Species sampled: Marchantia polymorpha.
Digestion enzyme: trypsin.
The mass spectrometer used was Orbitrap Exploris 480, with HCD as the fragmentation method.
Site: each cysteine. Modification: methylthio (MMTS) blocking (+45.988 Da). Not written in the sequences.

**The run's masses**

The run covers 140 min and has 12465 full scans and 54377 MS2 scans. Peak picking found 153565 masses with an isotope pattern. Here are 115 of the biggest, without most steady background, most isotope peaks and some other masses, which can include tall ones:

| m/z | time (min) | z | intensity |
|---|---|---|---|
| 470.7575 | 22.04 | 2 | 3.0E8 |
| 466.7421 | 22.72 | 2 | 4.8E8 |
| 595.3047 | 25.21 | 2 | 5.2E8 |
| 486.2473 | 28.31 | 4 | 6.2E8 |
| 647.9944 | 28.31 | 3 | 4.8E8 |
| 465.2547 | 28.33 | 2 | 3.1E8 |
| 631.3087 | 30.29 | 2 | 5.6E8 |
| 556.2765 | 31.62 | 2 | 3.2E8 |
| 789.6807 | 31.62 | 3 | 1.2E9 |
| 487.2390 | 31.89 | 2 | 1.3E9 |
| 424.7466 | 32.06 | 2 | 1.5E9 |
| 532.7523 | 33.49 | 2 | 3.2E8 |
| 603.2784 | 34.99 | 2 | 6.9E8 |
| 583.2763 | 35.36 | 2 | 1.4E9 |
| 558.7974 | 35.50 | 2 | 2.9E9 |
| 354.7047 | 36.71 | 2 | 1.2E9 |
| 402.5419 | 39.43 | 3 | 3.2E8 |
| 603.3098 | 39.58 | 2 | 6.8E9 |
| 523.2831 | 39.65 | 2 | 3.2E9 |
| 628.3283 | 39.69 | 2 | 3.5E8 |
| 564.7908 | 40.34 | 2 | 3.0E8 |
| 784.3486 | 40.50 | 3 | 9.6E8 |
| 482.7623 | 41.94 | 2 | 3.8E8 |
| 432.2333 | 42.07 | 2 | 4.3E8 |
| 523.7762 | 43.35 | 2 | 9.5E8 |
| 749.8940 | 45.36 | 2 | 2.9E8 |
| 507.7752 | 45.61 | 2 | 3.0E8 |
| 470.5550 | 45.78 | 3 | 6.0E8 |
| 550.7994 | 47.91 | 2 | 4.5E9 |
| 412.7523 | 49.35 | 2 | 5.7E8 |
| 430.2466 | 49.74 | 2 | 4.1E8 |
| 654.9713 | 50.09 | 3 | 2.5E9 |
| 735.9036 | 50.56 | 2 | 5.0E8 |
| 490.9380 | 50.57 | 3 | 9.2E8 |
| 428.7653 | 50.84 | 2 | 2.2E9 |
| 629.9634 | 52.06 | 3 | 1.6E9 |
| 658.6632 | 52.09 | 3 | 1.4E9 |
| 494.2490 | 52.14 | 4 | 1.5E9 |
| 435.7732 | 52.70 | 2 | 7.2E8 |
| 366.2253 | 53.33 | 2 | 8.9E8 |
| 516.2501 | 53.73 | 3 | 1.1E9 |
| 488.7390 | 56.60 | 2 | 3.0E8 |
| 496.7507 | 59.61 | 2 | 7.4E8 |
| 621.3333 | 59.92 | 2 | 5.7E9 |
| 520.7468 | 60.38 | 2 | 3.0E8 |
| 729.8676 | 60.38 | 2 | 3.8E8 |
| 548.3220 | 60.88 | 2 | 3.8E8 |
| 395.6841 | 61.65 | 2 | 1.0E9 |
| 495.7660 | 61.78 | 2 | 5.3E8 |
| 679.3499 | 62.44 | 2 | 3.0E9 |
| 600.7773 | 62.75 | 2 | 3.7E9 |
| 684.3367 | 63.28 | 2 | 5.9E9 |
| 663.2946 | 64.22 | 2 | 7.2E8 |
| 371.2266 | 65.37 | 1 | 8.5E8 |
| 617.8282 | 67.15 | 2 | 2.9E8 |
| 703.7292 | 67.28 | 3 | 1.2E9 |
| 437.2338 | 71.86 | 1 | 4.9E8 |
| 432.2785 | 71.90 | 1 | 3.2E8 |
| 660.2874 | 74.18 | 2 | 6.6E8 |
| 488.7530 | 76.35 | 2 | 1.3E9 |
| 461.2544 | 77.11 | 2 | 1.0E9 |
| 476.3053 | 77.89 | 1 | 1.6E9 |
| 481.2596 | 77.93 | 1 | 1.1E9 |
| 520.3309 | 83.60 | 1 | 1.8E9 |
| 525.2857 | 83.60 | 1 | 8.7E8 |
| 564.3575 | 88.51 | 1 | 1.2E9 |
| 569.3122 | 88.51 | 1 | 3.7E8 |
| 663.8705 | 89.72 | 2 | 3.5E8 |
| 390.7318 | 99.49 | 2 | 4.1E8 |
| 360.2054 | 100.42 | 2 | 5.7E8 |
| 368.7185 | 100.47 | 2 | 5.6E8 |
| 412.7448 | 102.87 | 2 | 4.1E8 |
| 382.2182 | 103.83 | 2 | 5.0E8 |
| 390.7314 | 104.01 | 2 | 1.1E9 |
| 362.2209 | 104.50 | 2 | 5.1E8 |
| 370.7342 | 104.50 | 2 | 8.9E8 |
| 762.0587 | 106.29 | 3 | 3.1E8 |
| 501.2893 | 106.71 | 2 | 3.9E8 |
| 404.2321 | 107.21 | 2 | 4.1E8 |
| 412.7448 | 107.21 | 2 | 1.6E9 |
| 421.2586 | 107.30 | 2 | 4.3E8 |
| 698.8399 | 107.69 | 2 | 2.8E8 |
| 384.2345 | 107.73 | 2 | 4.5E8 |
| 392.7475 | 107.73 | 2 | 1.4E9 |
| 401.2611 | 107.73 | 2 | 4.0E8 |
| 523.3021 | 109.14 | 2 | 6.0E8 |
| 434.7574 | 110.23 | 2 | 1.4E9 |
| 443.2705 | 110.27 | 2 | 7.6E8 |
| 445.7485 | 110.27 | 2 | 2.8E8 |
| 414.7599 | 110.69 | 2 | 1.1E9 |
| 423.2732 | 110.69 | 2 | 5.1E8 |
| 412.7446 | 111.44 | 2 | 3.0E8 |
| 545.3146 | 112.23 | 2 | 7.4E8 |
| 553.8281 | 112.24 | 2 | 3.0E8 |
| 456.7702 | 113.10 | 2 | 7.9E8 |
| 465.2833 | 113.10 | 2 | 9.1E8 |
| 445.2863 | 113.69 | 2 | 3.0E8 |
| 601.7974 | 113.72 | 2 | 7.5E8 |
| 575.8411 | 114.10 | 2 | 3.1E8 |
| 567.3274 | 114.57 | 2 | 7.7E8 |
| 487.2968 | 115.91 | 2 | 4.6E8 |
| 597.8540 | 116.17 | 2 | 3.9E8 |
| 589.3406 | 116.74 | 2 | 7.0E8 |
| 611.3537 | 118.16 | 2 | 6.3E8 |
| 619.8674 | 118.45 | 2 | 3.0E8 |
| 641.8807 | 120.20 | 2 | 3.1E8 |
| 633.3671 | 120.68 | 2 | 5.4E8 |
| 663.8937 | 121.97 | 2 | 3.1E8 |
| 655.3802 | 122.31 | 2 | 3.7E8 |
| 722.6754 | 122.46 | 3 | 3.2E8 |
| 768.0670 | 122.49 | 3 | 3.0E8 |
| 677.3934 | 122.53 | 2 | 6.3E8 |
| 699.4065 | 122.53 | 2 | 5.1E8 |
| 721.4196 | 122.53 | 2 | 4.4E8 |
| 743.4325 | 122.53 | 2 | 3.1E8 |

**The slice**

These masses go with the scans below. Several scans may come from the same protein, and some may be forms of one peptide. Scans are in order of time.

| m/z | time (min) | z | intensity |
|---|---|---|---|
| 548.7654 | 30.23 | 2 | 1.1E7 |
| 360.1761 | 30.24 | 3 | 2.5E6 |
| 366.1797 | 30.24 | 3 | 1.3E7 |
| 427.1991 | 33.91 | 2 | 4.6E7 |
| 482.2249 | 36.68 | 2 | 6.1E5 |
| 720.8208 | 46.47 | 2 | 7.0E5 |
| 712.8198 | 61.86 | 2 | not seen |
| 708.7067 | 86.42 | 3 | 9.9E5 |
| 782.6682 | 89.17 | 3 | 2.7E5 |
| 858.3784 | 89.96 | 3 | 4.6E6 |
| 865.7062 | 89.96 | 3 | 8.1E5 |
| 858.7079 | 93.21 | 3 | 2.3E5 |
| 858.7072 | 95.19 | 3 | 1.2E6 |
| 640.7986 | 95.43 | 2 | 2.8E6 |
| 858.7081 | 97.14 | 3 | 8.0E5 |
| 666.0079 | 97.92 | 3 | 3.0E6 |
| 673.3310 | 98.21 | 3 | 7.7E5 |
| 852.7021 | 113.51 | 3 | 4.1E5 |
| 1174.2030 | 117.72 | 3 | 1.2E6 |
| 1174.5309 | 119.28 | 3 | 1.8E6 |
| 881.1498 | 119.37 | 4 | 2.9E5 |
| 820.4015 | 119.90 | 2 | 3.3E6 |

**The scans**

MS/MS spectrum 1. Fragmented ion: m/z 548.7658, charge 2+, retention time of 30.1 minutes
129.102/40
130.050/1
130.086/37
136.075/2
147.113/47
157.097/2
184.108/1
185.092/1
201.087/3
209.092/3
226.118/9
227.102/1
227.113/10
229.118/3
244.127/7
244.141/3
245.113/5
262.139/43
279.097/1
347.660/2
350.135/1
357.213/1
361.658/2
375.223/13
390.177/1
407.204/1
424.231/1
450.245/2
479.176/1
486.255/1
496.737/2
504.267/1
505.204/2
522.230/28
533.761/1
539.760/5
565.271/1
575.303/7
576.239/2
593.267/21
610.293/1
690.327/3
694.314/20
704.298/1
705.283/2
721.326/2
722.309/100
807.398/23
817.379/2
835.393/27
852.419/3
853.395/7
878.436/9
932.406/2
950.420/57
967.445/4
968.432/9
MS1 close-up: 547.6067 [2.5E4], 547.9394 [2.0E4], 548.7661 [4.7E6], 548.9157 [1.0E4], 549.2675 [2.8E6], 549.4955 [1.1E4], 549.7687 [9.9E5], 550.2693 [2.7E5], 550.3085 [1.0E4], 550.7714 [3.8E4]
Proposed peptide: SRYDAELDK 0.99
Peak annotations: 722.309 is b6, 950.420 is b8, 147.113 is y1, 262.139 is y2, 129.102 is y1-18, 130.086 is y1-17, 522.230 is b4, 835.393 is b7, 807.398 is a7, 593.267 is b5, 694.314 is a6, 375.223 is y3, 227.113 is b2-17, 244.127 is y2-18, 853.395 is y7, 575.303 is y5, 245.113 is y2-17, 539.760 is p-18^2+, 244.141 is b2, 229.118 is int(LD), 690.327 is y6, 201.087 is int(AE), 505.204 is b4-17, 705.283 is b6-17, 361.658 is b6^2+, 576.239 is b5-17, 136.075 is imm Y, 932.406 is b8-18, 817.379 is b7-18, 496.737 is y8-17^2+, 565.271 is a5, 350.135 is int(YDA), 479.176 is int(YDAE), 704.298 is b6-18, 357.213 is y3-18, 486.255 is y4-18, 390.177 is b3-17, 504.267 is y4, 279.097 is int(YD), 407.204 is b3

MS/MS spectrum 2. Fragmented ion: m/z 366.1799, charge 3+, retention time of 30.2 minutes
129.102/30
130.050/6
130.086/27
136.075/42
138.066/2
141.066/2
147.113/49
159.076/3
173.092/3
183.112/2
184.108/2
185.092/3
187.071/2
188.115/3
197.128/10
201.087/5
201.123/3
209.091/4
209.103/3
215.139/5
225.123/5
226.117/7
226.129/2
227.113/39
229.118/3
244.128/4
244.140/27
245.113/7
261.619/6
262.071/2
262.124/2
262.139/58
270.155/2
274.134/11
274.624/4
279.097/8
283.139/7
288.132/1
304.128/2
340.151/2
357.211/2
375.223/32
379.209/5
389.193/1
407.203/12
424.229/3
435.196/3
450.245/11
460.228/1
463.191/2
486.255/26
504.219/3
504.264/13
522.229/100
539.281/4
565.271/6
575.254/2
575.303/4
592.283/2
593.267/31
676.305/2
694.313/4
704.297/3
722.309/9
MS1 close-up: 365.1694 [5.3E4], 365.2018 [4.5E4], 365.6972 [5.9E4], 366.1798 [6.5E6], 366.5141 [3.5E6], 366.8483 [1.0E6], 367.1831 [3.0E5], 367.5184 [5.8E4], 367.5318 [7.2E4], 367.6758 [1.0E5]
The same neutral mass as scan 1, in a different charge state and at about the same time. Recurring here: scan 1's b4, b5, b6, y1, y2, y3, y4 and y5.
Proposed peptide: SRYDAELDK 0.99
Peak annotations: 522.229 is b4, 262.139 is y2, 147.113 is y1, 136.075 is imm Y, 227.113 is b2-17, 375.223 is y3, 593.267 is b5, 129.102 is y1-18, 130.086 is y1-17, 244.140 is b2, 486.255 is y4-18, 504.264 is y4, 407.203 is b3, 722.309 is b6, 279.097 is int(YD), 245.113 is y2-17, 261.619 is b4^2+, 565.271 is a5, 379.209 is a3, 201.087 is int(AE), 244.128 is y2-18, 575.303 is y5, 694.313 is a6, 173.092 is int(AE-28), 435.196 is int(RYD), 201.123 is int(LD-28), 229.118 is int(LD), 704.297 is b6-18, 504.219 is b4-18, 188.115 is y3^2+, 159.076 is int(DA-28), 357.211 is y3-18, 575.254 is b5-18, 187.071 is int(DA), 226.129 is b2-18, 389.193 is b3-18, 288.132 is b5-18^2+

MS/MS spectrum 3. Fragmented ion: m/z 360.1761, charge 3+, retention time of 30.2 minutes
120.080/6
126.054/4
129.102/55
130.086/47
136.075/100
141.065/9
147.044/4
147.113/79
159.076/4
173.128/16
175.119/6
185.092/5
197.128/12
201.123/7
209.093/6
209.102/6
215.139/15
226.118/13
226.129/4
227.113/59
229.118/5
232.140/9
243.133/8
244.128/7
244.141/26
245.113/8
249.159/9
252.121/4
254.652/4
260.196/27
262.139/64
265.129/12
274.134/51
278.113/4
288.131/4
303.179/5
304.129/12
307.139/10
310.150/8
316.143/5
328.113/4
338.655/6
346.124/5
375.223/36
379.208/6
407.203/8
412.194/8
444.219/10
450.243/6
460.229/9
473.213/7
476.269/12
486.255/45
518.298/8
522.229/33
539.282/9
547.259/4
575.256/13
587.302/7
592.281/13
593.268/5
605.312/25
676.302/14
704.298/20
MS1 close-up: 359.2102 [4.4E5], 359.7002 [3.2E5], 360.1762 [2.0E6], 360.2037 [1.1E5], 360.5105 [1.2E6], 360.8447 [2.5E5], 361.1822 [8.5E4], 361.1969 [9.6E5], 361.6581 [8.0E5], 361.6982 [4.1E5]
Against scan 1, the neutral mass is about 18.01 Da lighter. The peaks in common include that scan's b2, b3, b4, b5, y1, y2 and y3. Moved by the same mass: that scan's b6 to 704.298, y4 to 486.255.
Proposed peptide: SRYDAE[Dehydrated]LDK 0.85 / another sequence or form 0.15
Peak annotations: 136.075 is imm Y, 147.113 is y1, 262.139 is y2, 227.113 is b2-17, 129.102 is y1-18, 130.086 is y1-17, 486.255 is y4, 375.223 is y3, 522.229 is b4, 244.141 is b2, 704.298 is b6, 676.302 is a6, 575.256 is b5-18, 539.282 is y5-18, 407.203 is b3, 245.113 is y2-17, 201.123 is int(LD-28), 244.128 is y2-18, 379.208 is a3, 229.118 is int(LD), 593.268 is b5, 288.131 is b5-18^2+, 226.129 is b2-18

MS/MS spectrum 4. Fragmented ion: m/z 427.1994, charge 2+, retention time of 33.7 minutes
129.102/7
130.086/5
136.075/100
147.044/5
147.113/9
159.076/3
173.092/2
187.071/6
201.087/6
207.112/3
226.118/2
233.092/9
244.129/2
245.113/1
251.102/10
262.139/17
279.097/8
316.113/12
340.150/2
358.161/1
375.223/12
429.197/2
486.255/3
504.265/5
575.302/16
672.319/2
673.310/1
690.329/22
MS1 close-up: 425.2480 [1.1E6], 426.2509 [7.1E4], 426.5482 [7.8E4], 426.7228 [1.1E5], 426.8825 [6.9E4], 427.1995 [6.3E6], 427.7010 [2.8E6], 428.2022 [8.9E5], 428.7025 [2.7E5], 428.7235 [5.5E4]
Relative to scan 1, the neutral mass is about 243.13 Da lighter. Recurring here: scan 1's y1, y2, y3, y4, y5 and y6. Moved by the same mass: that scan's b4 to 279.097 (b2 here).
Proposed peptide: YDAELDK 0.99
Peak annotations: 136.075 is imm Y, 690.329 is y6, 262.139 is y2, 575.302 is y5, 316.113 is int(DAE), 375.223 is y3, 251.102 is a2, 147.113 is y1, 279.097 is b2, 129.102 is y1-18, 201.087 is int(AE), 187.071 is int(DA), 504.265 is y4, 130.086 is y1-17, 486.255 is y4-18, 159.076 is int(DA-28), 429.197 is int(DAEL), 672.319 is y6-18, 244.129 is y2-18, 173.092 is int(AE-28), 340.150 is int(ELD-18), 358.161 is int(ELD), 245.113 is y2-17

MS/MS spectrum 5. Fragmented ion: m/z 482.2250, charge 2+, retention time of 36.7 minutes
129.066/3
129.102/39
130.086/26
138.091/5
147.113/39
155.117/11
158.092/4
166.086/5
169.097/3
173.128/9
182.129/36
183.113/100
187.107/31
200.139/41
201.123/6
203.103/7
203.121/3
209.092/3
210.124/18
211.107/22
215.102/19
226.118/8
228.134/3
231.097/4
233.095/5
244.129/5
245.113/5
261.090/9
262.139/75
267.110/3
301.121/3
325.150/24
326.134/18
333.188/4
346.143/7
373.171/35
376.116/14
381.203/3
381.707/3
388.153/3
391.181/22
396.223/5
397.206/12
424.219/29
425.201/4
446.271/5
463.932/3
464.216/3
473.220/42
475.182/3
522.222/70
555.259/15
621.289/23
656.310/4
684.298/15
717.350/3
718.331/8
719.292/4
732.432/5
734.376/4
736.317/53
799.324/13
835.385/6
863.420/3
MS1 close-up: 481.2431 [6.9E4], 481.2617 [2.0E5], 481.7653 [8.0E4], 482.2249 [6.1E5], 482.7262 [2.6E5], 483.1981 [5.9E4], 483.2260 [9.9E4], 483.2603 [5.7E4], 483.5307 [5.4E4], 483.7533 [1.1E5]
Proposed peptide: QVDVMEDK 0.99
Peak annotations: 262.139 is y2, 522.222 is y4, 736.317 is y6, 473.220 is p-18^2+, 200.139 is a2, 129.102 is y1-18, 147.113 is y1, 373.171 is y3-18, 187.107 is int(VD-28), 424.219 is b4-18, 130.086 is y1-17, 325.150 is b3-18, 621.289 is y5, 391.181 is y3, 211.107 is b2-17, 215.102 is int(VD), 326.134 is b3-17, 210.124 is b2-18, 555.259 is b5-18, 684.298 is b6-18, 376.116 is int(MED), 799.324 is b7-18, 261.090 is int(ME), 346.143 is int(DVM), 835.385 is y7, 244.129 is y2-18, 245.113 is y2-17, 233.095 is int(ME-28), 425.201 is b4-17, 719.292 is y6-17, 475.182 is int(DVME), 228.134 is b2

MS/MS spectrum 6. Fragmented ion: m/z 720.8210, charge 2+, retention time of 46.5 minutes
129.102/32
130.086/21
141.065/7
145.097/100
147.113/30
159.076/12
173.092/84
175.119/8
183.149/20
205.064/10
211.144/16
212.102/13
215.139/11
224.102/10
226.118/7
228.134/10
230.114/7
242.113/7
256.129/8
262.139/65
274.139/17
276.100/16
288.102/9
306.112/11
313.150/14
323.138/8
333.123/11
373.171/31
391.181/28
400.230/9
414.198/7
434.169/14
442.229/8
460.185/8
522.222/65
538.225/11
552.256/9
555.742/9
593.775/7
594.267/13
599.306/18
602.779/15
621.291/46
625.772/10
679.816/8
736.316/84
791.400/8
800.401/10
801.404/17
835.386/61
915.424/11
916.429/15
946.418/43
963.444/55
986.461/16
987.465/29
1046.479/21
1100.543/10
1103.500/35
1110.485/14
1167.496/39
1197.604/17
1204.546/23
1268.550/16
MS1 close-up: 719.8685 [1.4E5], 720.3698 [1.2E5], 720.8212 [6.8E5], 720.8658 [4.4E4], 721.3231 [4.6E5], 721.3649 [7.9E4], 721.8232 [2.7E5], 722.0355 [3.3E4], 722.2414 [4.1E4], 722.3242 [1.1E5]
Relative to scan 5, this peptide measures about 477.19 Da heavier. The peaks in common include that scan's y1, y2, y3, y4, y5, y6 and y7.
Proposed peptide: TATGM[Oxidation]QVDVMEDK 0.99
Peak annotations: 145.097 is a2, 736.316 is y6, 173.092 is b2, 262.139 is y2, 522.222 is y4, 835.386 is y7, 963.444 is y8, 621.291 is y5, 946.418 is y8-17, 1167.496 is y10, 1103.500 is y10-64, 129.102 is y1-18, 373.171 is y3-18, 147.113 is y1, 391.181 is y3, 1204.546 is y11-64, 1046.479 is y9-64, 130.086 is y1-17, 274.139 is b3, 986.461 is b10-64, 1268.550 is y11, 276.100 is int(M[Oxidation]Q), 434.169 is int(TGM[Oxidation]Q), 313.150 is b4-18, 1110.485 is y9, 212.102 is int(ATG-18), 159.076 is int(TG), 333.123 is int(GM[Oxidation]Q), 306.112 is int(TGM[Oxidation]), 205.064 is int(GM[Oxidation]), 228.134 is int(QV), 625.772 is y11-18^2+, 555.742 is y9^2+, 288.102 is int(TGM[Oxidation]-18), 256.129 is b3-18, 460.185 is b5-18, 442.229 is int(QVDV), 141.065 is int(TG-18), 230.114 is int(ATG), 414.198 is b5-64

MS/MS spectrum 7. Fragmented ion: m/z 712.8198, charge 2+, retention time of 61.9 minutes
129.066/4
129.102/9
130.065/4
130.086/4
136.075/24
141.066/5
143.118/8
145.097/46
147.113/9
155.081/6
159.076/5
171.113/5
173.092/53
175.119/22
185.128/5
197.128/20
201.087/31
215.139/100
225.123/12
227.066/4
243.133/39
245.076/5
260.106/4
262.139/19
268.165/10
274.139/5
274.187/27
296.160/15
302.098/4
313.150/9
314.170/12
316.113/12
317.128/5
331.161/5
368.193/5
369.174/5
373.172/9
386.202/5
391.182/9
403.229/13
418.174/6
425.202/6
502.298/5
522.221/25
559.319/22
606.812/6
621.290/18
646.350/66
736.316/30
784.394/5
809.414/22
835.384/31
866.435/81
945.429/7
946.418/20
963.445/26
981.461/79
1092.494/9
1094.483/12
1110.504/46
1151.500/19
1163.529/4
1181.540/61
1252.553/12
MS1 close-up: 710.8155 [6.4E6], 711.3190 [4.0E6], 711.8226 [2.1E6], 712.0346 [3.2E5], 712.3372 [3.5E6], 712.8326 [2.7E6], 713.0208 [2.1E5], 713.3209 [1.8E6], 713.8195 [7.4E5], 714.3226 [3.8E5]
Relative to scan 6, this peptide measures about 16.00 Da lighter. Recurring here: that scan's y1, y2, y3, y4, y5, y6, y7 and y8. Moved by the same mass: that scan's y9 to 1094.483, y10 to 1151.500, y11 to 1252.553.
Proposed peptide: TATGMQVDVMEDK 0.99
Peak annotations: 173.092 is b2, 145.097 is a2, 835.384 is y7, 736.316 is y6, 963.445 is y8, 522.221 is y4, 946.418 is y8-17, 1151.500 is y10, 262.139 is y2, 621.290 is y5, 314.170 is int(VDV), 1094.483 is y9, 1252.553 is y11, 391.182 is y3, 373.172 is y3-18, 129.102 is y1-18, 313.150 is b4-18, 147.113 is y1, 945.429 is y8-18, 155.081 is b2-18, 418.174 is int(TGMQ), 274.139 is b3, 317.128 is int(GMQ), 331.161 is b4, 130.086 is y1-17

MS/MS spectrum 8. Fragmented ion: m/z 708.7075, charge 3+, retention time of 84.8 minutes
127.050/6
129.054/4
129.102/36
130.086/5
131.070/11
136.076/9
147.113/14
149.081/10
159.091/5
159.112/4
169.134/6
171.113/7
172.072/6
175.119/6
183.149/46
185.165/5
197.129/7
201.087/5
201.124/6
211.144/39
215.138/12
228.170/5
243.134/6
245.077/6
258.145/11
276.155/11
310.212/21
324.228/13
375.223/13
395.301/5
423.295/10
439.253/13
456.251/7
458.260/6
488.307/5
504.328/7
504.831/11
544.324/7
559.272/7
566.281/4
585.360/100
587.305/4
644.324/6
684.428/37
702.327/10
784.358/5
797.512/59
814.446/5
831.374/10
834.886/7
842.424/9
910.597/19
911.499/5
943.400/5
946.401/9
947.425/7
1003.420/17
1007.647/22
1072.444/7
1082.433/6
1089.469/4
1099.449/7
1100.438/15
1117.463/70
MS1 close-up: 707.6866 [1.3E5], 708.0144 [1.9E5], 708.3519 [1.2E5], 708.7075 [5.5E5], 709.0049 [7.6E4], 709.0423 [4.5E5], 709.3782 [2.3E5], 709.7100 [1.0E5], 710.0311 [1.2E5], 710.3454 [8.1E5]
Proposed peptide: KVTEEDEDGNPLLVPLVEK 0.99
Peak annotations: 585.360 is y5, 1117.463 is b10, 797.512 is y7, 211.144 is b2-17, 684.428 is y6, 129.102 is y1-18, 1007.647 is y9, 310.212 is int(LVP), 910.597 is y8, 1003.420 is b9, 1100.438 is b10-17, 147.113 is y1, 324.228 is int(PLL), 375.223 is y3, 439.253 is int(PLVE), 276.155 is y2, 258.145 is y2-18, 423.295 is int(PLLV), 702.327 is b6, 831.374 is b7, 946.401 is b8, 197.129 is int(VP), 504.328 is y9^2+, 1099.449 is b10-18, 172.072 is int(GN), 201.124 is int(VT), 458.260 is b4, 245.077 is int(ED), 169.134 is int(VP-28), 130.086 is y1-17, 488.307 is y4, 228.170 is b2, 1089.469 is a10, 587.305 is b5

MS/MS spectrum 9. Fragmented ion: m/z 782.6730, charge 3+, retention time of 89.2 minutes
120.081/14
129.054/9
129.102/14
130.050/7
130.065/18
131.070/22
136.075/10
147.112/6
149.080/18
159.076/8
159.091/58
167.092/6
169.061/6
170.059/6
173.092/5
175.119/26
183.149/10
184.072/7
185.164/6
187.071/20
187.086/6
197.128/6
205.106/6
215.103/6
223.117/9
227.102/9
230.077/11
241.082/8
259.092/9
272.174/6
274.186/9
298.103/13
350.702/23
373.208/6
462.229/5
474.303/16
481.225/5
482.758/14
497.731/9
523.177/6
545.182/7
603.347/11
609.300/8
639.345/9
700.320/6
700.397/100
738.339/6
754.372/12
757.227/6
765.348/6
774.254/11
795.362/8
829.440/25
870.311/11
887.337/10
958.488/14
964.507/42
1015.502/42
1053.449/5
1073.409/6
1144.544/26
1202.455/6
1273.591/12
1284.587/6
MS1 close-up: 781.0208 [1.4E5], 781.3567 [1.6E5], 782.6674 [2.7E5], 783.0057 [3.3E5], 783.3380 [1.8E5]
Proposed peptide: NDDQDADLWEEGEEPETVVR 0.99
Peak annotations: 700.397 is y6, 159.091 is imm W, 1015.502 is y9, 1144.544 is y10, 175.119 is y1, 829.440 is y7, 350.702 is y6^2+, 187.071 is int(DA), 474.303 is y4, 958.488 is y8, 1273.591 is y11, 603.347 is y5, 870.311 is b8-17, 230.077 is b2, 774.254 is b7, 887.337 is b8, 227.102 is int(EP), 274.186 is y2, 259.092 is int(EE), 241.082 is int(EE-18), 159.076 is int(DA-28), 1073.409 is b9, 757.227 is b7-17, 1202.455 is b10

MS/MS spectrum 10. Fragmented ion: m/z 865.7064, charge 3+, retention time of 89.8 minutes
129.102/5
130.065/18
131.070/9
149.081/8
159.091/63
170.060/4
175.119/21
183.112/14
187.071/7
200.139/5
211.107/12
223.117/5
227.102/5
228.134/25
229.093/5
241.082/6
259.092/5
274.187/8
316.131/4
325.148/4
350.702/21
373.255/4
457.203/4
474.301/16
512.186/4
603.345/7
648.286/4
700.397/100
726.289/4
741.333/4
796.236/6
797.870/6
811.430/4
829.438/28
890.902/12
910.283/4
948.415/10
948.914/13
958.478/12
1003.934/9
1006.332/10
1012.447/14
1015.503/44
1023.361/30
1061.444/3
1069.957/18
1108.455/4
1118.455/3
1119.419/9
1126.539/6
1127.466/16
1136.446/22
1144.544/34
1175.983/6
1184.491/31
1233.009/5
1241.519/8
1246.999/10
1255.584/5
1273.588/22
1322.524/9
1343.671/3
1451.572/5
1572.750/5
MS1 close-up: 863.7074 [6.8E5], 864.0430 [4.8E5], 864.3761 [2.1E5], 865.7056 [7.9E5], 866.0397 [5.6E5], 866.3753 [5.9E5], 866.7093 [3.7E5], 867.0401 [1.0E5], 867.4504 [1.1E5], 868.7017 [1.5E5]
Relative to scan 9, this peptide measures about 249.10 Da heavier. The peaks in common include that scan's y5, y6, y6^2+, y7, y8, y9, y10 and y11. Moved by the same mass: scan 9's b7 to 1023.361 (b9 here), b8 to 1136.446 (b10 here), b9 to 1322.524 (b11 here), b10 to 1451.572 (b12 here).
Proposed peptide: LNNDDQDADLWEEGEEPETVVR, carrying a sodium ion in place of a proton (+21.982 Da) at an undetermined site 0.90
Peak annotations: 700.397 is y6, 159.091 is imm W, 1015.503 is y9, 1144.544 is y10, 1184.491 is y20^2+, 1023.361 is b9, 829.438 is y7, 228.134 is b2, 1273.588 is y11, 1136.446 is b10, 175.119 is y1, 350.702 is y6^2+, 1069.957 is y18^2+, 474.301 is y4, 1127.466 is y19^2+, 1012.447 is y17^2+, 948.914 is y16^2+ isotope, 958.478 is y8, 211.107 is b2-17, 1006.332 is b9-17, 948.415 is y16^2+, 1003.934 is y17-17^2+, 1119.419 is b10-17, 1322.524 is b11, 1241.519 is y21^2+, 274.187 is y2, 187.071 is int(AD), 603.345 is y5, 1175.983 is y20-17^2+, 1126.539 is y10-18, 241.082 is int(EE-18), 259.092 is int(EE), 1451.572 is b12, 1255.584 is y11-18, 1233.009 is y21-17^2+, 1572.750 is y13, 227.102 is int(EP), 229.093 is int(NN), 200.139 is a2, 373.255 is y3, 811.430 is y7-18, 457.203 is b4, 1108.455 is a10, 325.148 is b3-17, 1061.444 is y18-17^2+

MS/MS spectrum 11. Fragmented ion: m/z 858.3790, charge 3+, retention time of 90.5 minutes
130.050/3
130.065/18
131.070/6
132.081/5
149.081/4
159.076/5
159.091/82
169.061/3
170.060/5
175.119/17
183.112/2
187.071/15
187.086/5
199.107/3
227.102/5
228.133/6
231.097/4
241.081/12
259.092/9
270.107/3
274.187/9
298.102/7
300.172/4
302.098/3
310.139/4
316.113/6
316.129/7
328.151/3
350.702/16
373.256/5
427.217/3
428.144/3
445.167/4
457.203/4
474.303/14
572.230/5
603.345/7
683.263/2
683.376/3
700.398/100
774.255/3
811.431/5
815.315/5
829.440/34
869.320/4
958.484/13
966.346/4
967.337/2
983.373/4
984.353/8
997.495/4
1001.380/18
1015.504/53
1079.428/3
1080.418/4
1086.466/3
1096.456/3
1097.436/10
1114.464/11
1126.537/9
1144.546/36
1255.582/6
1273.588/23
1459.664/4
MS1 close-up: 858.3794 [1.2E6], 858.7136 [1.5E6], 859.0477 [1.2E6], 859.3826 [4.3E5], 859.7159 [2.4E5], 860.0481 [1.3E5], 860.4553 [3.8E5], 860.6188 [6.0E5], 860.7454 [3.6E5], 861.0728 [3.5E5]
Compared with scan 10, the neutral mass is about 21.98 Da lighter. The peaks in common include scan 10's y5, y6, y6^2+, y7, y8, y9, y10 and y11. Moved by the same mass: that scan's b9 to 1001.380, b10 to 1114.464.
Proposed peptide: LNNDDQDADLWEEGEEPETVVR 0.99
Peak annotations: 700.398 is y6, 159.091 is imm W, 1015.504 is y9, 1144.546 is y10, 829.440 is y7, 1273.588 is y11, 1001.380 is b9, 175.119 is y1, 350.702 is y6^2+, 187.071 is int(DA), 474.303 is y4, 958.484 is y8, 241.081 is int(EE-18), 1114.464 is b10, 1097.436 is b10-17, 259.092 is int(EE), 274.187 is y2, 1126.537 is y10-18, 984.353 is b9-17, 316.129 is int(WE), 298.102 is int(EEG-18), 603.345 is y5, 228.133 is b2, 1255.582 is y11-18, 316.113 is int(EEG), 811.431 is y7-18, 373.256 is y3, 159.076 is int(DA-28), 815.315 is b7, 572.230 is b5, 227.102 is int(EP), 983.373 is b9-18, 310.139 is int(PET-18), 231.097 is int(ET), 445.167 is int(WEE), 1459.664 is y12, 457.203 is b4, 997.495 is y9-18, 300.172 is int(LW), 869.320 is b8-17, 1096.456 is b10-18, 427.217 is int(PETV), 302.098 is int(DAD), 328.151 is int(PET), 199.107 is int(EP-28), 683.376 is y6-17, 1086.466 is a10, 683.263 is b6-17

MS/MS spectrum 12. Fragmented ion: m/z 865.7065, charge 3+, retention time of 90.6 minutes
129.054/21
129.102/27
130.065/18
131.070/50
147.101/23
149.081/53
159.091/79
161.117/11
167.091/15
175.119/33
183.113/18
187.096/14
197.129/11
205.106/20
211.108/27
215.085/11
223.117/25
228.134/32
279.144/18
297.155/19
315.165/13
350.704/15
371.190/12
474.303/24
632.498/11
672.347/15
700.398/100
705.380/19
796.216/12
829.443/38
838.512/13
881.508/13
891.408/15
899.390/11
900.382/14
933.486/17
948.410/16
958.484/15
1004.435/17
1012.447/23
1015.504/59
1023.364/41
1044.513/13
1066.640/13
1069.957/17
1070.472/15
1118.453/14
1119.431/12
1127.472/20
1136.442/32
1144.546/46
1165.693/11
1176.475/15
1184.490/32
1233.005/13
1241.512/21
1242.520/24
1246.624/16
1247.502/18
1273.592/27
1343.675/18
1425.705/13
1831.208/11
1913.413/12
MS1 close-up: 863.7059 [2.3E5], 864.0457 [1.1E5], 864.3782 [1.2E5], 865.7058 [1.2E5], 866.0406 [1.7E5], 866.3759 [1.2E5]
The same precursor as scan 10. Recurring here: scan 10's y10, y11, y16^2+, y17^2+, y18^2+, y19^2+, y20^2+ and y21^2+.
Proposed peptide: LNNDDQDADLWEEGEEPETVVR with a sodium ion in place of a proton (+21.982 Da); the site is not settled 0.90
Peak annotations: 700.398 is y6, 159.091 is imm W, 1015.504 is y9, 1144.546 is y10, 1023.364 is b9, 829.443 is y7, 175.119 is y1, 1136.442 is b10, 228.134 is b2, 1184.490 is y20^2+, 1273.592 is y11, 211.108 is b2-17, 474.303 is y4, 1012.447 is y17^2+, 1241.512 is y21^2+, 1127.472 is y19^2+, 1069.957 is y18^2+, 948.410 is y16^2+, 350.704 is y6^2+, 958.484 is y8, 1233.005 is y21-17^2+, 1119.431 is b10-17

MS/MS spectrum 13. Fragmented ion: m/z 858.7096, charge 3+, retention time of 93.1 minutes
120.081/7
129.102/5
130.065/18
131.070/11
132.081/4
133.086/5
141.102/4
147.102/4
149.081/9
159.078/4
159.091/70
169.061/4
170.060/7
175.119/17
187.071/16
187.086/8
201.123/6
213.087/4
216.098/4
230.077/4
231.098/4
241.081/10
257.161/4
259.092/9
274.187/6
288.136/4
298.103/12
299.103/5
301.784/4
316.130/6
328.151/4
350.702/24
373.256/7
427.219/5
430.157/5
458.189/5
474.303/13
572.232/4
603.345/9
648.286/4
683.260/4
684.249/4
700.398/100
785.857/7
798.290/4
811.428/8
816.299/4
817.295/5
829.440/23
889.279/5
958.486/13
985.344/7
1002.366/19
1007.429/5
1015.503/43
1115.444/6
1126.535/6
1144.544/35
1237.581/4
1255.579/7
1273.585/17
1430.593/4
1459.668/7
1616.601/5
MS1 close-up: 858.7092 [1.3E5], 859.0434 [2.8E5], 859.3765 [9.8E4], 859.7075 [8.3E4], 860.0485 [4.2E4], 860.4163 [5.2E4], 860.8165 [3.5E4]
Compared with scan 11, the neutral mass is about 0.99 Da heavier. The peaks in common include scan 11's y6, y6^2+, y7, y8, y9, y10, y11 and y12. Shifted by that mass: that scan's b4 to 458.189, b7 to 816.299, b9 to 1002.366, b10 to 1115.444.
Proposed peptide: LN[Deamidated]NDDQDADLWEEGEEPETVVR 0.60 / LNN[Deamidated]DDQDADLWEEGEEPETVVR 0.30 / LNNDDQ[Deamidated]DADLWEEGEEPETVVR 0.05
The peaks do not settle the modification site.
Peak annotations under the best match: 700.398 is y6, 159.091 is imm W, 1015.503 is y9, 1144.544 is y10, 350.702 is y6^2+, 829.440 is y7, 1002.366 is b9, 1273.585 is y11, 175.119 is y1, 187.071 is int(DA), 958.486 is y8, 474.303 is y4, 241.081 is int(EE-18), 259.092 is int(EE), 603.345 is y5, 811.428 is y7-18, 985.344 is b9-17, 1459.668 is y12, 373.256 is y3, 1255.579 is y11-18, 201.123 is a2, 1115.444 is b10, 1126.535 is y10-18, 316.130 is int(WE), 274.187 is y2, 427.219 is int(PETV), 430.157 is int(DQDA), 458.189 is b4, 159.078 is int(DA-28), 683.260 is b6-18, 288.136 is int(WE-28), 231.098 is int(ET), 816.299 is b7, 684.249 is b6-17, 798.290 is b7-18, 230.077 is int(N[Deamidated]N), 328.151 is int(PET), 257.161 is y2-17, 213.087 is int(ET-18)

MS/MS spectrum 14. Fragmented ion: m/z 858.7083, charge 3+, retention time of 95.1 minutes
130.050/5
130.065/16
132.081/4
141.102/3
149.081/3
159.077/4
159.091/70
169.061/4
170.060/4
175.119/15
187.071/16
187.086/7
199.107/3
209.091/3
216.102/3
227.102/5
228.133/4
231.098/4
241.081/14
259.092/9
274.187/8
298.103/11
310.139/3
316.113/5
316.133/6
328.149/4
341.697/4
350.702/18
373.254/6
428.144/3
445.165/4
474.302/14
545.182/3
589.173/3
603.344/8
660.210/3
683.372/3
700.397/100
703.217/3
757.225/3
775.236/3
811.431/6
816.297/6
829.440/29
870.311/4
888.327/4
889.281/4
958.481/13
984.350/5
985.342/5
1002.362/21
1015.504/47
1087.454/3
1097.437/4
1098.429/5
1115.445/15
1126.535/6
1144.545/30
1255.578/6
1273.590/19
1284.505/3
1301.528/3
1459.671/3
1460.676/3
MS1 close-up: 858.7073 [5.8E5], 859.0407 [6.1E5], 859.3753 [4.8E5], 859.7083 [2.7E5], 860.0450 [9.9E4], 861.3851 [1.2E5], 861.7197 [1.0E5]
Compared with scan 11, this peptide measures about 0.99 Da heavier. Shared peaks include scan 11's y6, y6^2+, y7, y8, y9, y10, y11 and y12. Moved by the same mass: scan 11's b7 to 816.297, b9 to 1002.362, b10 to 1115.445.
Proposed peptide: LNN[Deamidated]DDQDADLWEEGEEPETVVR 0.70 / LNNDDQ[Deamidated]DADLWEEGEEPETVVR 0.20
The peaks do not settle the modification site.
Peak annotations under the best match: 700.397 is y6, 159.091 is imm W, 1015.504 is y9, 1144.545 is y10, 829.440 is y7, 1002.362 is b9, 1273.590 is y11, 350.702 is y6^2+, 187.071 is int(DA), 175.119 is y1, 1115.445 is b10, 241.081 is int(EE-18), 474.302 is y4, 958.481 is y8, 298.103 is int(EEG-18), 259.092 is int(EE), 274.187 is y2, 603.344 is y5, 1126.535 is y10-18, 811.431 is y7-18, 816.297 is b7, 1255.578 is y11-18, 373.254 is y3, 1098.429 is b10-17, 985.342 is b9-17, 316.113 is int(EEG), 227.102 is int(EP), 984.350 is b9-18, 228.133 is b2, 231.098 is int(ET), 870.311 is b8-17, 1097.437 is b10-18, 159.077 is int(DA-28), 341.697 is y6-18^2+, 328.149 is int(PET), 1460.676 is y12 isotope, 1301.528 is b11, 1459.671 is y12, 209.091 is int(EP-18), 1284.505 is b11-17, 199.107 is int(EP-28), 310.139 is int(PET-18), 683.372 is y6-17, 1087.454 is a10

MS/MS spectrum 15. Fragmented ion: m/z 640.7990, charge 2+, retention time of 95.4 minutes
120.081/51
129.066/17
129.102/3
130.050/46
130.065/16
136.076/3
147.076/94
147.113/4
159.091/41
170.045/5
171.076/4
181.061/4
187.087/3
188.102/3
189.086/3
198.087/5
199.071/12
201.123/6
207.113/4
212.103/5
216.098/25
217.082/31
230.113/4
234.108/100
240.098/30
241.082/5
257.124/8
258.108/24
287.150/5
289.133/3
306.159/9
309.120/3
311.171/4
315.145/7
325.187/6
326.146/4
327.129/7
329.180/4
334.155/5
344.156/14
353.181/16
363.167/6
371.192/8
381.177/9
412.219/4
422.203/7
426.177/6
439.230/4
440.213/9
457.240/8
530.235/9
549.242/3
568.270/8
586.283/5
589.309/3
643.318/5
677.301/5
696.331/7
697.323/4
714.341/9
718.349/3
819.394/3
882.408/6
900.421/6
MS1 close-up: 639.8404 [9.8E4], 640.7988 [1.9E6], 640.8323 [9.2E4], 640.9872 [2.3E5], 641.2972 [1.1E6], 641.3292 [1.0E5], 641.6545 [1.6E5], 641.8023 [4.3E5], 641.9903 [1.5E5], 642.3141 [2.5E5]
Proposed peptide: EQLSQQWFSQ 0.99
Peak annotations: 234.108 is y2, 147.076 is y1, 120.081 is imm F, 130.050 is y1-17, 159.091 is imm W, 217.082 is y2-17, 240.098 is b2-18, 216.098 is y2-18, 258.108 is b2, 129.066 is y1-18, 353.181 is b3-18, 344.156 is int(SQQ), 440.213 is b4-18, 714.341 is b6, 530.235 is int(SQQW), 381.177 is y3, 306.159 is int(WF-28), 568.270 is b5-18, 257.124 is int(QQ), 457.240 is int(QLSQ), 371.192 is b3, 315.145 is int(QW), 696.331 is b6-18, 882.408 is b7-18, 363.167 is y3-18, 201.123 is int(LS), 900.421 is b7, 334.155 is int(WF), 287.150 is int(QW-28), 241.082 is b2-17, 677.301 is y5-18, 586.283 is b5, 311.171 is int(QLS-18), 329.180 is int(QLS), 230.113 is a2, 326.146 is int(SQQ-18), 549.242 is y4-18

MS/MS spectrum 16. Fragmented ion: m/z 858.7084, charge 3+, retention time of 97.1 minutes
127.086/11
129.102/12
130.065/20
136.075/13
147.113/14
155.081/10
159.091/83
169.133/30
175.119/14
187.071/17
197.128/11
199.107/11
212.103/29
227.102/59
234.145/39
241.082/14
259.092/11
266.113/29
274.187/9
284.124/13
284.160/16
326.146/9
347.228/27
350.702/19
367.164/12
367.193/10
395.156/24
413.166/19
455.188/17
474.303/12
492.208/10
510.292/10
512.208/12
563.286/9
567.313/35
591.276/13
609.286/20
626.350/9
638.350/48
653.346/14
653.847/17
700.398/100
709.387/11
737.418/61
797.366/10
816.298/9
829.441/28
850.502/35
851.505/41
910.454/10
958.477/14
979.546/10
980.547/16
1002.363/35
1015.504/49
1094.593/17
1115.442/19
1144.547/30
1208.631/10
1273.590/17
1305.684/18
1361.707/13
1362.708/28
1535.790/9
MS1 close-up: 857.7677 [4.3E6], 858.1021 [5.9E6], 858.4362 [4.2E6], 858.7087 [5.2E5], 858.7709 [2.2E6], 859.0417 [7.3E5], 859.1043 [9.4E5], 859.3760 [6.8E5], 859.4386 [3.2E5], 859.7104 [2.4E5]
Relative to scan 11, this peptide measures about 0.99 Da heavier. Recurring here: scan 11's y4, y6, y6^2+, y7, y8, y9, y10 and y11. Moved by the same mass: that scan's b7 to 816.298, b9 to 1002.363, b10 to 1115.442.
Proposed peptide: LN[Deamidated]NDDQDADLWEEGEEPETVVR 0.60 / LNN[Deamidated]DDQDADLWEEGEEPETVVR 0.25 / LNNDDQ[Deamidated]DADLWEEGEEPETVVR 0.05
The peaks do not settle the modification site.
Peak annotations under the best match: 700.398 is y6, 159.091 is imm W, 1015.504 is y9, 1002.363 is b9, 1144.547 is y10, 829.441 is y7, 1115.442 is b10, 413.166 is int(GEEP), 350.702 is y6^2+, 1273.590 is y11, 958.477 is y8, 175.119 is y1, 474.303 is y4, 274.187 is y2, 816.298 is b7

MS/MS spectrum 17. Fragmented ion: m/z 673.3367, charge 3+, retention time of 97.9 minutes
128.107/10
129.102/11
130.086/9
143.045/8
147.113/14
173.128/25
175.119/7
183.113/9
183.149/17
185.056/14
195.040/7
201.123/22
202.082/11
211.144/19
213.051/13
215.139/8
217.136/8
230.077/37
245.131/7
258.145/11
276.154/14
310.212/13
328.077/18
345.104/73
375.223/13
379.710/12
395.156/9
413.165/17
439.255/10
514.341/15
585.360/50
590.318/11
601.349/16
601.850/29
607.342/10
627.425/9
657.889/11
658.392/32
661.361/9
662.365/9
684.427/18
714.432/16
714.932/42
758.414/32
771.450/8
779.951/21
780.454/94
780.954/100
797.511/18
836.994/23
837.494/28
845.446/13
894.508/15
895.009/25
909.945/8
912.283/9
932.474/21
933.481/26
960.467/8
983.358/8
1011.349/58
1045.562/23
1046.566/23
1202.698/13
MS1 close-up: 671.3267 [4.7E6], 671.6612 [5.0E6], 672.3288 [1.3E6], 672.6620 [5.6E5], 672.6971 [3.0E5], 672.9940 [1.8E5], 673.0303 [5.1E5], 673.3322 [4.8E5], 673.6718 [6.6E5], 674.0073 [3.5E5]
Proposed peptide: VTEEDEDGNPLLVPLVEK and a sodium ion in place of a proton (+21.982 Da), position not fixed by the fragments 0.40 / another sequence or form 0.60
Peak annotations: 1011.349 is b9, 585.360 is y5, 173.128 is a2, 201.123 is b2, 797.511 is y7, 684.427 is y6, 276.154 is y2, 147.113 is y1, 310.212 is int(LVP), 375.223 is y3, 129.102 is y1-18, 258.145 is y2-18, 439.255 is int(PLVE), 130.086 is y1-17, 183.113 is b2-18, 983.358 is a9

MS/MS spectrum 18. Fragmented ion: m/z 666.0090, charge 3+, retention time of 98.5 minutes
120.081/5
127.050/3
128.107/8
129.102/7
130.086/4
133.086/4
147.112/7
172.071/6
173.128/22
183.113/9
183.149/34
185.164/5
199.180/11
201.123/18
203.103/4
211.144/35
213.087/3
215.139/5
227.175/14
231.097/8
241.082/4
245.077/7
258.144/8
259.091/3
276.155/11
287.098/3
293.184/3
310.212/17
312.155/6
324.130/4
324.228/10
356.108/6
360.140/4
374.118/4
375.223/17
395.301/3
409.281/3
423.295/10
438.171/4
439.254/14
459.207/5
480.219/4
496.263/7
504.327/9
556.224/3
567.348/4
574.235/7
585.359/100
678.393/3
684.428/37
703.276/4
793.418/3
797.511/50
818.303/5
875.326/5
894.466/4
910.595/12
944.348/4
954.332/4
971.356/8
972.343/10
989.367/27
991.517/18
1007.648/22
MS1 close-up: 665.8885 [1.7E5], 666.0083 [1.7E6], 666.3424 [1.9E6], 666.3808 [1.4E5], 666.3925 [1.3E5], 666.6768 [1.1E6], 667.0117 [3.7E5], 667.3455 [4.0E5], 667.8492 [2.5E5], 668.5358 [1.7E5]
Against scan 8, this peptide measures about 128.10 Da lighter. Shared peaks include that scan's y2, y3, y5, y6, y7, y8, y9 and y9^2+. Moved by the same mass: that scan's b5 to 459.207 (b4 here), b6 to 574.235 (b5 here), b7 to 703.276 (b6 here), b8 to 818.303 (b7 here), b9 to 875.326 (b8 here).
Proposed peptide: VTEEDEDGNPLLVPLVEK 0.99
Peak annotations: 585.359 is y5, 797.511 is y7, 684.428 is y6, 211.144 is int(PL), 183.149 is int(PL-28), 989.367 is b9, 173.128 is a2, 1007.648 is y9, 201.123 is b2, 310.212 is int(LVP), 375.223 is y3, 439.254 is int(PLVE), 227.175 is int(LL), 910.595 is y8, 276.155 is y2, 199.180 is int(LL-28), 972.343 is b9-17, 423.295 is int(PLLV), 324.228 is int(PLL), 504.327 is y9^2+, 183.113 is b2-18, 231.097 is int(TE), 258.144 is y2-18, 971.356 is b9-18, 147.112 is y1, 245.077 is int(ED), 574.235 is b5, 129.102 is y1-18, 312.155 is b3-18, 356.108 is int(EED-18), 172.071 is int(GN), 875.326 is b8, 818.303 is b7, 459.207 is b4, 703.276 is b6, 567.348 is y5-18, 374.118 is int(EED), 130.086 is y1-17, 241.082 is int(EE-18), 360.140 is int(TEE), 203.103 is int(TE-28), 293.184 is y5^2+, 556.224 is b5-18, 259.091 is int(EE), 409.281 is int(VPLV), 213.087 is int(TE-18), 287.098 is int(DGN)

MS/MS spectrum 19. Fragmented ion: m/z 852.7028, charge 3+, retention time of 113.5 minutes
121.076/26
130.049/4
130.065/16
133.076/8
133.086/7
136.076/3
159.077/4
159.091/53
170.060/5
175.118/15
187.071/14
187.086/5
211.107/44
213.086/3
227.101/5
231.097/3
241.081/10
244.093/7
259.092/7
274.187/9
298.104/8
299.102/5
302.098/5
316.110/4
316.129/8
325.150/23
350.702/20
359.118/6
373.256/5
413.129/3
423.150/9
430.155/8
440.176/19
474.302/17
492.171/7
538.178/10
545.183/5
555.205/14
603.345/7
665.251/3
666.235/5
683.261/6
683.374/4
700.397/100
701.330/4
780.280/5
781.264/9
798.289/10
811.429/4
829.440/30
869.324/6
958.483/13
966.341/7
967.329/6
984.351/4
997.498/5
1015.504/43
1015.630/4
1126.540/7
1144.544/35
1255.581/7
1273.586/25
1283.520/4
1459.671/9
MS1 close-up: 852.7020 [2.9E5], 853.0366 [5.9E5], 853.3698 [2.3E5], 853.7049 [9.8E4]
Against scan 11, the neutral mass is about 17.03 Da lighter. Recurring here: scan 11's y6, y6^2+, y7, y8, y9, y10, y11 and y12. Shifted by that mass: scan 11's b2 to 211.107, b4 to 440.176, b5 to 555.205, b7 to 798.289, b9 to 984.351.
Proposed peptide: LN[Ammonia-loss]NDDQDADLWEEGEEPETVVR 0.65 / LNN[Ammonia-loss]DDQDADLWEEGEEPETVVR 0.05 / another sequence or form 0.30
The peaks do not settle the modification site.
Peak annotations under the best match: 700.397 is y6, 159.091 is imm W, 211.107 is b2, 1015.504 is y9, 1144.544 is y10, 829.440 is y7, 1273.586 is y11, 325.150 is b3, 350.702 is y6^2+, 440.176 is b4, 474.302 is y4, 175.118 is y1, 187.071 is int(DA), 555.205 is b5, 958.483 is y8, 241.081 is int(EE-18), 538.178 is b5-17, 798.289 is b7, 274.187 is y2, 781.264 is b7-17, 423.150 is b4-17, 1459.671 is y12, 316.129 is int(WE), 430.155 is int(DQDA), 244.093 is int(DQ), 259.092 is int(EE), 603.345 is y5, 1255.581 is y11-18, 966.341 is b9-18, 1126.540 is y10-18, 683.261 is b6, 967.329 is b9-17, 359.118 is int(DDQ), 869.324 is b8, 780.280 is b7-18, 666.235 is b6-17, 997.498 is y9-18, 227.101 is int(EP), 373.256 is y3, 302.098 is int(DAD), 1283.520 is b11, 811.429 is y7-18, 984.351 is b9, 159.077 is int(DA-28), 683.374 is y6-17, 665.251 is b6-18, 231.097 is int(ET), 213.086 is int(ET-18)

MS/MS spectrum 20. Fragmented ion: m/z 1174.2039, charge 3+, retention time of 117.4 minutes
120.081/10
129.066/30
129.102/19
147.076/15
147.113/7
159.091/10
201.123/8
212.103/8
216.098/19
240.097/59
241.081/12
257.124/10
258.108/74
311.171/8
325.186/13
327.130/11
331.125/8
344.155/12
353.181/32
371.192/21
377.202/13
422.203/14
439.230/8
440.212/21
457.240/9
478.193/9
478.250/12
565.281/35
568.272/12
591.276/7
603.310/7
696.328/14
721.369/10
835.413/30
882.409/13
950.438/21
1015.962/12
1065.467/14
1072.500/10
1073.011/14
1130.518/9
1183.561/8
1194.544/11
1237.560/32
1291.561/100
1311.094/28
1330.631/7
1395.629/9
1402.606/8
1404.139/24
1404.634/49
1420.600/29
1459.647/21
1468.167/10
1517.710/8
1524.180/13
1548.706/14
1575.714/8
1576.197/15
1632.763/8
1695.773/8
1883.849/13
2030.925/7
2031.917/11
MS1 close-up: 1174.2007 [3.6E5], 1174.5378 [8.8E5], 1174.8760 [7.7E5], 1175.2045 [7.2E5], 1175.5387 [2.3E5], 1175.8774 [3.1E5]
Proposed peptide: EQLSQQWFSQDIFSTFKEPEDDNGVSTTEK 0.99
Peak annotations: 1291.561 is y12, 258.108 is b2, 240.097 is b2-18, 1404.634 is y24^2+ isotope, 565.281 is y5, 1237.560 is y22^2+, 353.181 is b3-18, 835.413 is y8, 1420.600 is y13, 1311.094 is y23^2+, 1404.139 is y24^2+, 440.212 is b4-18, 950.438 is y9, 371.192 is b3, 1459.647 is y25-17^2+, 216.098 is int(SQ), 129.102 is y1-18, 696.328 is b6-18, 1548.706 is y14, 1073.011 is y19^2+ isotope, 1065.467 is y10, 1883.849 is y17, 882.409 is b7-18, 377.202 is y3, 344.155 is int(SQQ), 568.272 is b5-18, 241.081 is b2-17, 478.250 is y4, 1015.962 is y18^2+, 2031.917 is y18 isotope, 159.091 is imm W, 1468.167 is y25^2+, 721.369 is y7, 1072.500 is y19^2+, 257.124 is int(QQ), 120.081 is imm F, 478.193 is int(FSQD), 457.240 is int(QLSQ), 1395.629 is y24-17^2+, 1575.714 is y27^2+, 331.125 is int(SQD), 1402.606 is y13-18, 201.123 is int(LS), 1695.773 is y15, 147.113 is y1, 2030.925 is y18

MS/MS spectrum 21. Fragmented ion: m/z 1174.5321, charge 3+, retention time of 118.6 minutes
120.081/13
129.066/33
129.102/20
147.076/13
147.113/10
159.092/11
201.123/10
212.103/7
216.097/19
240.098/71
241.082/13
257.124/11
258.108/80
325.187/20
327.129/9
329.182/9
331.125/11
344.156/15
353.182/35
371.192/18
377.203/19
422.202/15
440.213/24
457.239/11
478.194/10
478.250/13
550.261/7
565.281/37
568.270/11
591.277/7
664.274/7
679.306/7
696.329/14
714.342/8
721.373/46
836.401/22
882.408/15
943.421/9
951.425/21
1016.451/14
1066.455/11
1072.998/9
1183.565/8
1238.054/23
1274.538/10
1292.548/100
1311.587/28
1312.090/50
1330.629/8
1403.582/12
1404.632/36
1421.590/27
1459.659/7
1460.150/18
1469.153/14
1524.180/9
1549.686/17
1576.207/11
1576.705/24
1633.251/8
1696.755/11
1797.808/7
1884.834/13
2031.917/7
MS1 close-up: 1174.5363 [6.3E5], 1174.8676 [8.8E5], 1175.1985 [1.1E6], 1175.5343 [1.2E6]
Against scan 20, the neutral mass is about 0.98 Da heavier. The peaks in common include that scan's b2, b3, y1, y3, y4, y5 and y7. Shifted by that mass: that scan's y8 to 836.401, y9 to 951.425, y10 to 1066.455, y12 to 1292.548, y13 to 1421.590.
Proposed peptide: EQLSQQWFSQDIFSTFKEPEDDN[Deamidated]GVSTTEK 0.99
Peak annotations: 1292.548 is y12, 258.108 is b2, 240.098 is b2-18, 1312.090 is y23^2+ isotope, 721.373 is y7, 565.281 is y5, 1404.632 is y24^2+, 353.182 is b3-18, 1311.587 is y23^2+, 1421.590 is y13, 440.213 is b4-18, 1576.705 is y27^2+ isotope, 1238.054 is y22^2+, 836.401 is y8, 951.425 is y9, 129.102 is y1-18, 377.203 is y3, 216.097 is int(SQ), 371.192 is b3, 1460.150 is y25-17^2+, 1549.686 is y14, 344.156 is int(SQQ), 882.408 is b7-18, 696.329 is b6-18, 1016.451 is y18^2+, 478.250 is y4, 241.082 is b2-17, 120.081 is imm F, 1884.834 is y17, 1403.582 is y13-18, 1696.755 is y15, 257.124 is int(QQ), 1576.207 is y27^2+, 1066.455 is y10, 457.239 is int(QLSQ), 568.270 is b5-18, 331.125 is int(SQD), 159.092 is imm W, 147.113 is y1, 1274.538 is y12-18, 201.123 is int(LS), 478.194 is int(FSQD), 329.182 is int(QLS), 1524.180 is y26-17^2+, 1072.998 is y19^2+, 714.342 is b6, 2031.917 is y18, 1797.808 is y16, 1459.659 is y25-18^2+

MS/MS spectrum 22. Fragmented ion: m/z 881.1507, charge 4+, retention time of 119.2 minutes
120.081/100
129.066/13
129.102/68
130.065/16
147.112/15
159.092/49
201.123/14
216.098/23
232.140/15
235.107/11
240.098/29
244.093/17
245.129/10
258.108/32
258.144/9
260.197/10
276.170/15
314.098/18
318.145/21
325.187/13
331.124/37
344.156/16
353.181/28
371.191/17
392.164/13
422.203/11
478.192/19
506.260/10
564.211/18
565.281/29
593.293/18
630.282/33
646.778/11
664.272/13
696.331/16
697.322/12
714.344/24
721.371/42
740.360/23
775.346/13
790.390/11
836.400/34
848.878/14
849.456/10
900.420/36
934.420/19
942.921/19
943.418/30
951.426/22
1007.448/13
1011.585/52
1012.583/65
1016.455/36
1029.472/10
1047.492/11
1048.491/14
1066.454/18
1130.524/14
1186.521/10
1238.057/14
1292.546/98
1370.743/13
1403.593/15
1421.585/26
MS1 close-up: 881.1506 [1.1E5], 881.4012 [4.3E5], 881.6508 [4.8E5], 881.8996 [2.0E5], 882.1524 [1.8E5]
Same neutral mass as scan 21, in a different charge state. Recurring here: that scan's y7, y8, y9, y10, y12, y13, y18^2+ and y22^2+.
Proposed peptide: EQLSQQWFSQDIFSTFKEPEDDN[Deamidated]GVSTTEK 0.99
Peak annotations: 120.081 is imm F, 1292.546 is y12, 129.102 is y1-18, 159.092 is imm W, 721.371 is y7, 331.124 is int(SQD), 1016.455 is y18^2+, 900.420 is b7, 836.400 is y8, 258.108 is b2, 943.418 is y17^2+ isotope, 565.281 is y5, 240.098 is b2-18, 353.181 is b3-18, 1421.585 is y13, 714.344 is b6, 216.098 is int(SQ), 951.426 is y9, 942.921 is y17^2+, 478.192 is int(FSQD), 1066.454 is y10, 371.191 is b3, 244.093 is int(QD), 344.156 is int(SQQ), 696.331 is b6-18, 276.170 is int(FK), 147.112 is y1, 1403.593 is y13-18, 201.123 is int(LS), 848.878 is y15^2+, 1238.057 is y22^2+, 1048.491 is b8 isotope, 1007.448 is y18-18^2+, 775.346 is y14^2+, 646.778 is y12^2+, 1047.492 is b8, 235.107 is int(FS), 1029.472 is b8-18, 506.260 is int(TFKE), 258.144 is y2-18

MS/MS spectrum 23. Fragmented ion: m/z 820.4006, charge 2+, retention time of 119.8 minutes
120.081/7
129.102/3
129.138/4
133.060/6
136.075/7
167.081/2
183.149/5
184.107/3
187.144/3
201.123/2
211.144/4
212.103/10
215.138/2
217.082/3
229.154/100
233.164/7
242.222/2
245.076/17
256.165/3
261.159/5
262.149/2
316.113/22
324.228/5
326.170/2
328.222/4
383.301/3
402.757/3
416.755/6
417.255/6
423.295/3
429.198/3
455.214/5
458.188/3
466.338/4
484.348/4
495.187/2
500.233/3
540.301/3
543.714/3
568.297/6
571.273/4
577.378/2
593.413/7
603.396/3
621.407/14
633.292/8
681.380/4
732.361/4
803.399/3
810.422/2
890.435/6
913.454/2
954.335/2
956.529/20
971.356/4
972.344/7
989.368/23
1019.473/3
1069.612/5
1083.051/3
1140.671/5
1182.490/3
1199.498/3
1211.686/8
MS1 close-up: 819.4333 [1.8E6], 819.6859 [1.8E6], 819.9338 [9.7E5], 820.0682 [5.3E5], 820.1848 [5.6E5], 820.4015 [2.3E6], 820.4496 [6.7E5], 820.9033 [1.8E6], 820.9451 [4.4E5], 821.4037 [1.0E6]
Proposed peptide: VTEEDEDGNPLLVPL 0.85 / another sequence or form 0.15
Peak annotations: 229.154 is y2, 989.368 is b9, 972.344 is b9-17, 324.228 is int(PLL), 211.144 is y2-18, 328.222 is y3, 971.356 is b9-18, 423.295 is y4-18, 1199.498 is b11, 201.123 is b2

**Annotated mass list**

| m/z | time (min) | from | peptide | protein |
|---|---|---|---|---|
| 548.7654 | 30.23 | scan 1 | SRYDAELDK | Putative rRNA methyltransferase (A0A176W1Q6) |
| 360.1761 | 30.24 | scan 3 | SRYDAE[Dehydrated]LDK | Putative rRNA methyltransferase (A0A176W1Q6) |
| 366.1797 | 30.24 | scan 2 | SRYDAELDK | Putative rRNA methyltransferase (A0A176W1Q6) |
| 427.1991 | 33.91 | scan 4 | YDAELDK | Putative rRNA methyltransferase (A0A176W1Q6) |
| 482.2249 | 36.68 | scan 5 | QVDVMEDK | Putative rRNA methyltransferase (A0A176W1Q6) |
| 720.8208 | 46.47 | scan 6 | TATGM[Oxidation]QVDVMEDK | Putative rRNA methyltransferase (A0A176W1Q6) |
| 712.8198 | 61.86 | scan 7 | TATGMQVDVMEDK | Putative rRNA methyltransferase (A0A176W1Q6) |
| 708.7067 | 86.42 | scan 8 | KVTEEDEDGNPLLVPLVEK | Putative rRNA methyltransferase (A0A176W1Q6) |
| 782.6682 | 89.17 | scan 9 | NDDQDADLWEEGEEPETVVR | Putative rRNA methyltransferase (A0A176W1Q6) |
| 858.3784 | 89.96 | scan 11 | LNNDDQDADLWEEGEEPETVVR | Putative rRNA methyltransferase (A0A176W1Q6) |
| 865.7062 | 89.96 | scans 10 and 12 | LNNDDQDADLWEEGEEPETVVR with a sodium ion in place of a proton (+21.982 Da); the site is not settled | Putative rRNA methyltransferase (A0A176W1Q6) |
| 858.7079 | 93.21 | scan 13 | LN[Deamidated]NDDQDADLWEEGEEPETVVR (site uncertain) | Putative rRNA methyltransferase (A0A176W1Q6) |
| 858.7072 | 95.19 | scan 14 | LNN[Deamidated]DDQDADLWEEGEEPETVVR (site uncertain) | Putative rRNA methyltransferase (A0A176W1Q6) |
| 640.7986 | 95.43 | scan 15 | EQLSQQWFSQ | Putative rRNA methyltransferase (A0A176W1Q6) |
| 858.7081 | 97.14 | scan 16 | LN[Deamidated]NDDQDADLWEEGEEPETVVR (site uncertain) | Putative rRNA methyltransferase (A0A176W1Q6) |
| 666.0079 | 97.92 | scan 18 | VTEEDEDGNPLLVPLVEK | Putative rRNA methyltransferase (A0A176W1Q6) |
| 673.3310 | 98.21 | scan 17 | VTEEDEDGNPLLVPLVEK with a sodium ion in place of a proton (+21.982 Da); the site is not settled (only a guess) | Putative rRNA methyltransferase (A0A176W1Q6), if the peptide is right |
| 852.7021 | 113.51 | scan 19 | LN[Ammonia-loss]NDDQDADLWEEGEEPETVVR (uncertain) | Putative rRNA methyltransferase (A0A176W1Q6), if the peptide is right |
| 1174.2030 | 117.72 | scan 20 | EQLSQQWFSQDIFSTFKEPEDDNGVSTTEK | Putative rRNA methyltransferase (A0A176W1Q6) |
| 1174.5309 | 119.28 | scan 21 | EQLSQQWFSQDIFSTFKEPEDDN[Deamidated]GVSTTEK | Putative rRNA methyltransferase (A0A176W1Q6) |
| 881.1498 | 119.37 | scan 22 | EQLSQQWFSQDIFSTFKEPEDDN[Deamidated]GVSTTEK | Putative rRNA methyltransferase (A0A176W1Q6) |
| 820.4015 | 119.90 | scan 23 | VTEEDEDGNPLLVPL | Putative rRNA methyltransferase (A0A176W1Q6) |

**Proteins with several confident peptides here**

- Scans 1, 2, 3, 4, 5, 6, 7, 8, 9, 10, 11, 12, 13, 14, 15, 16, 18, 20, 21, 22 and 23: 11 peptides of Putative rRNA methyltransferase (AXG93_1774s1070, A0A176W1Q6). These scans cover residues 411-423, 487-495, 520-541, 545-563 and 569-598 of its 866 residues. Scans 17 and 19 may belong here too.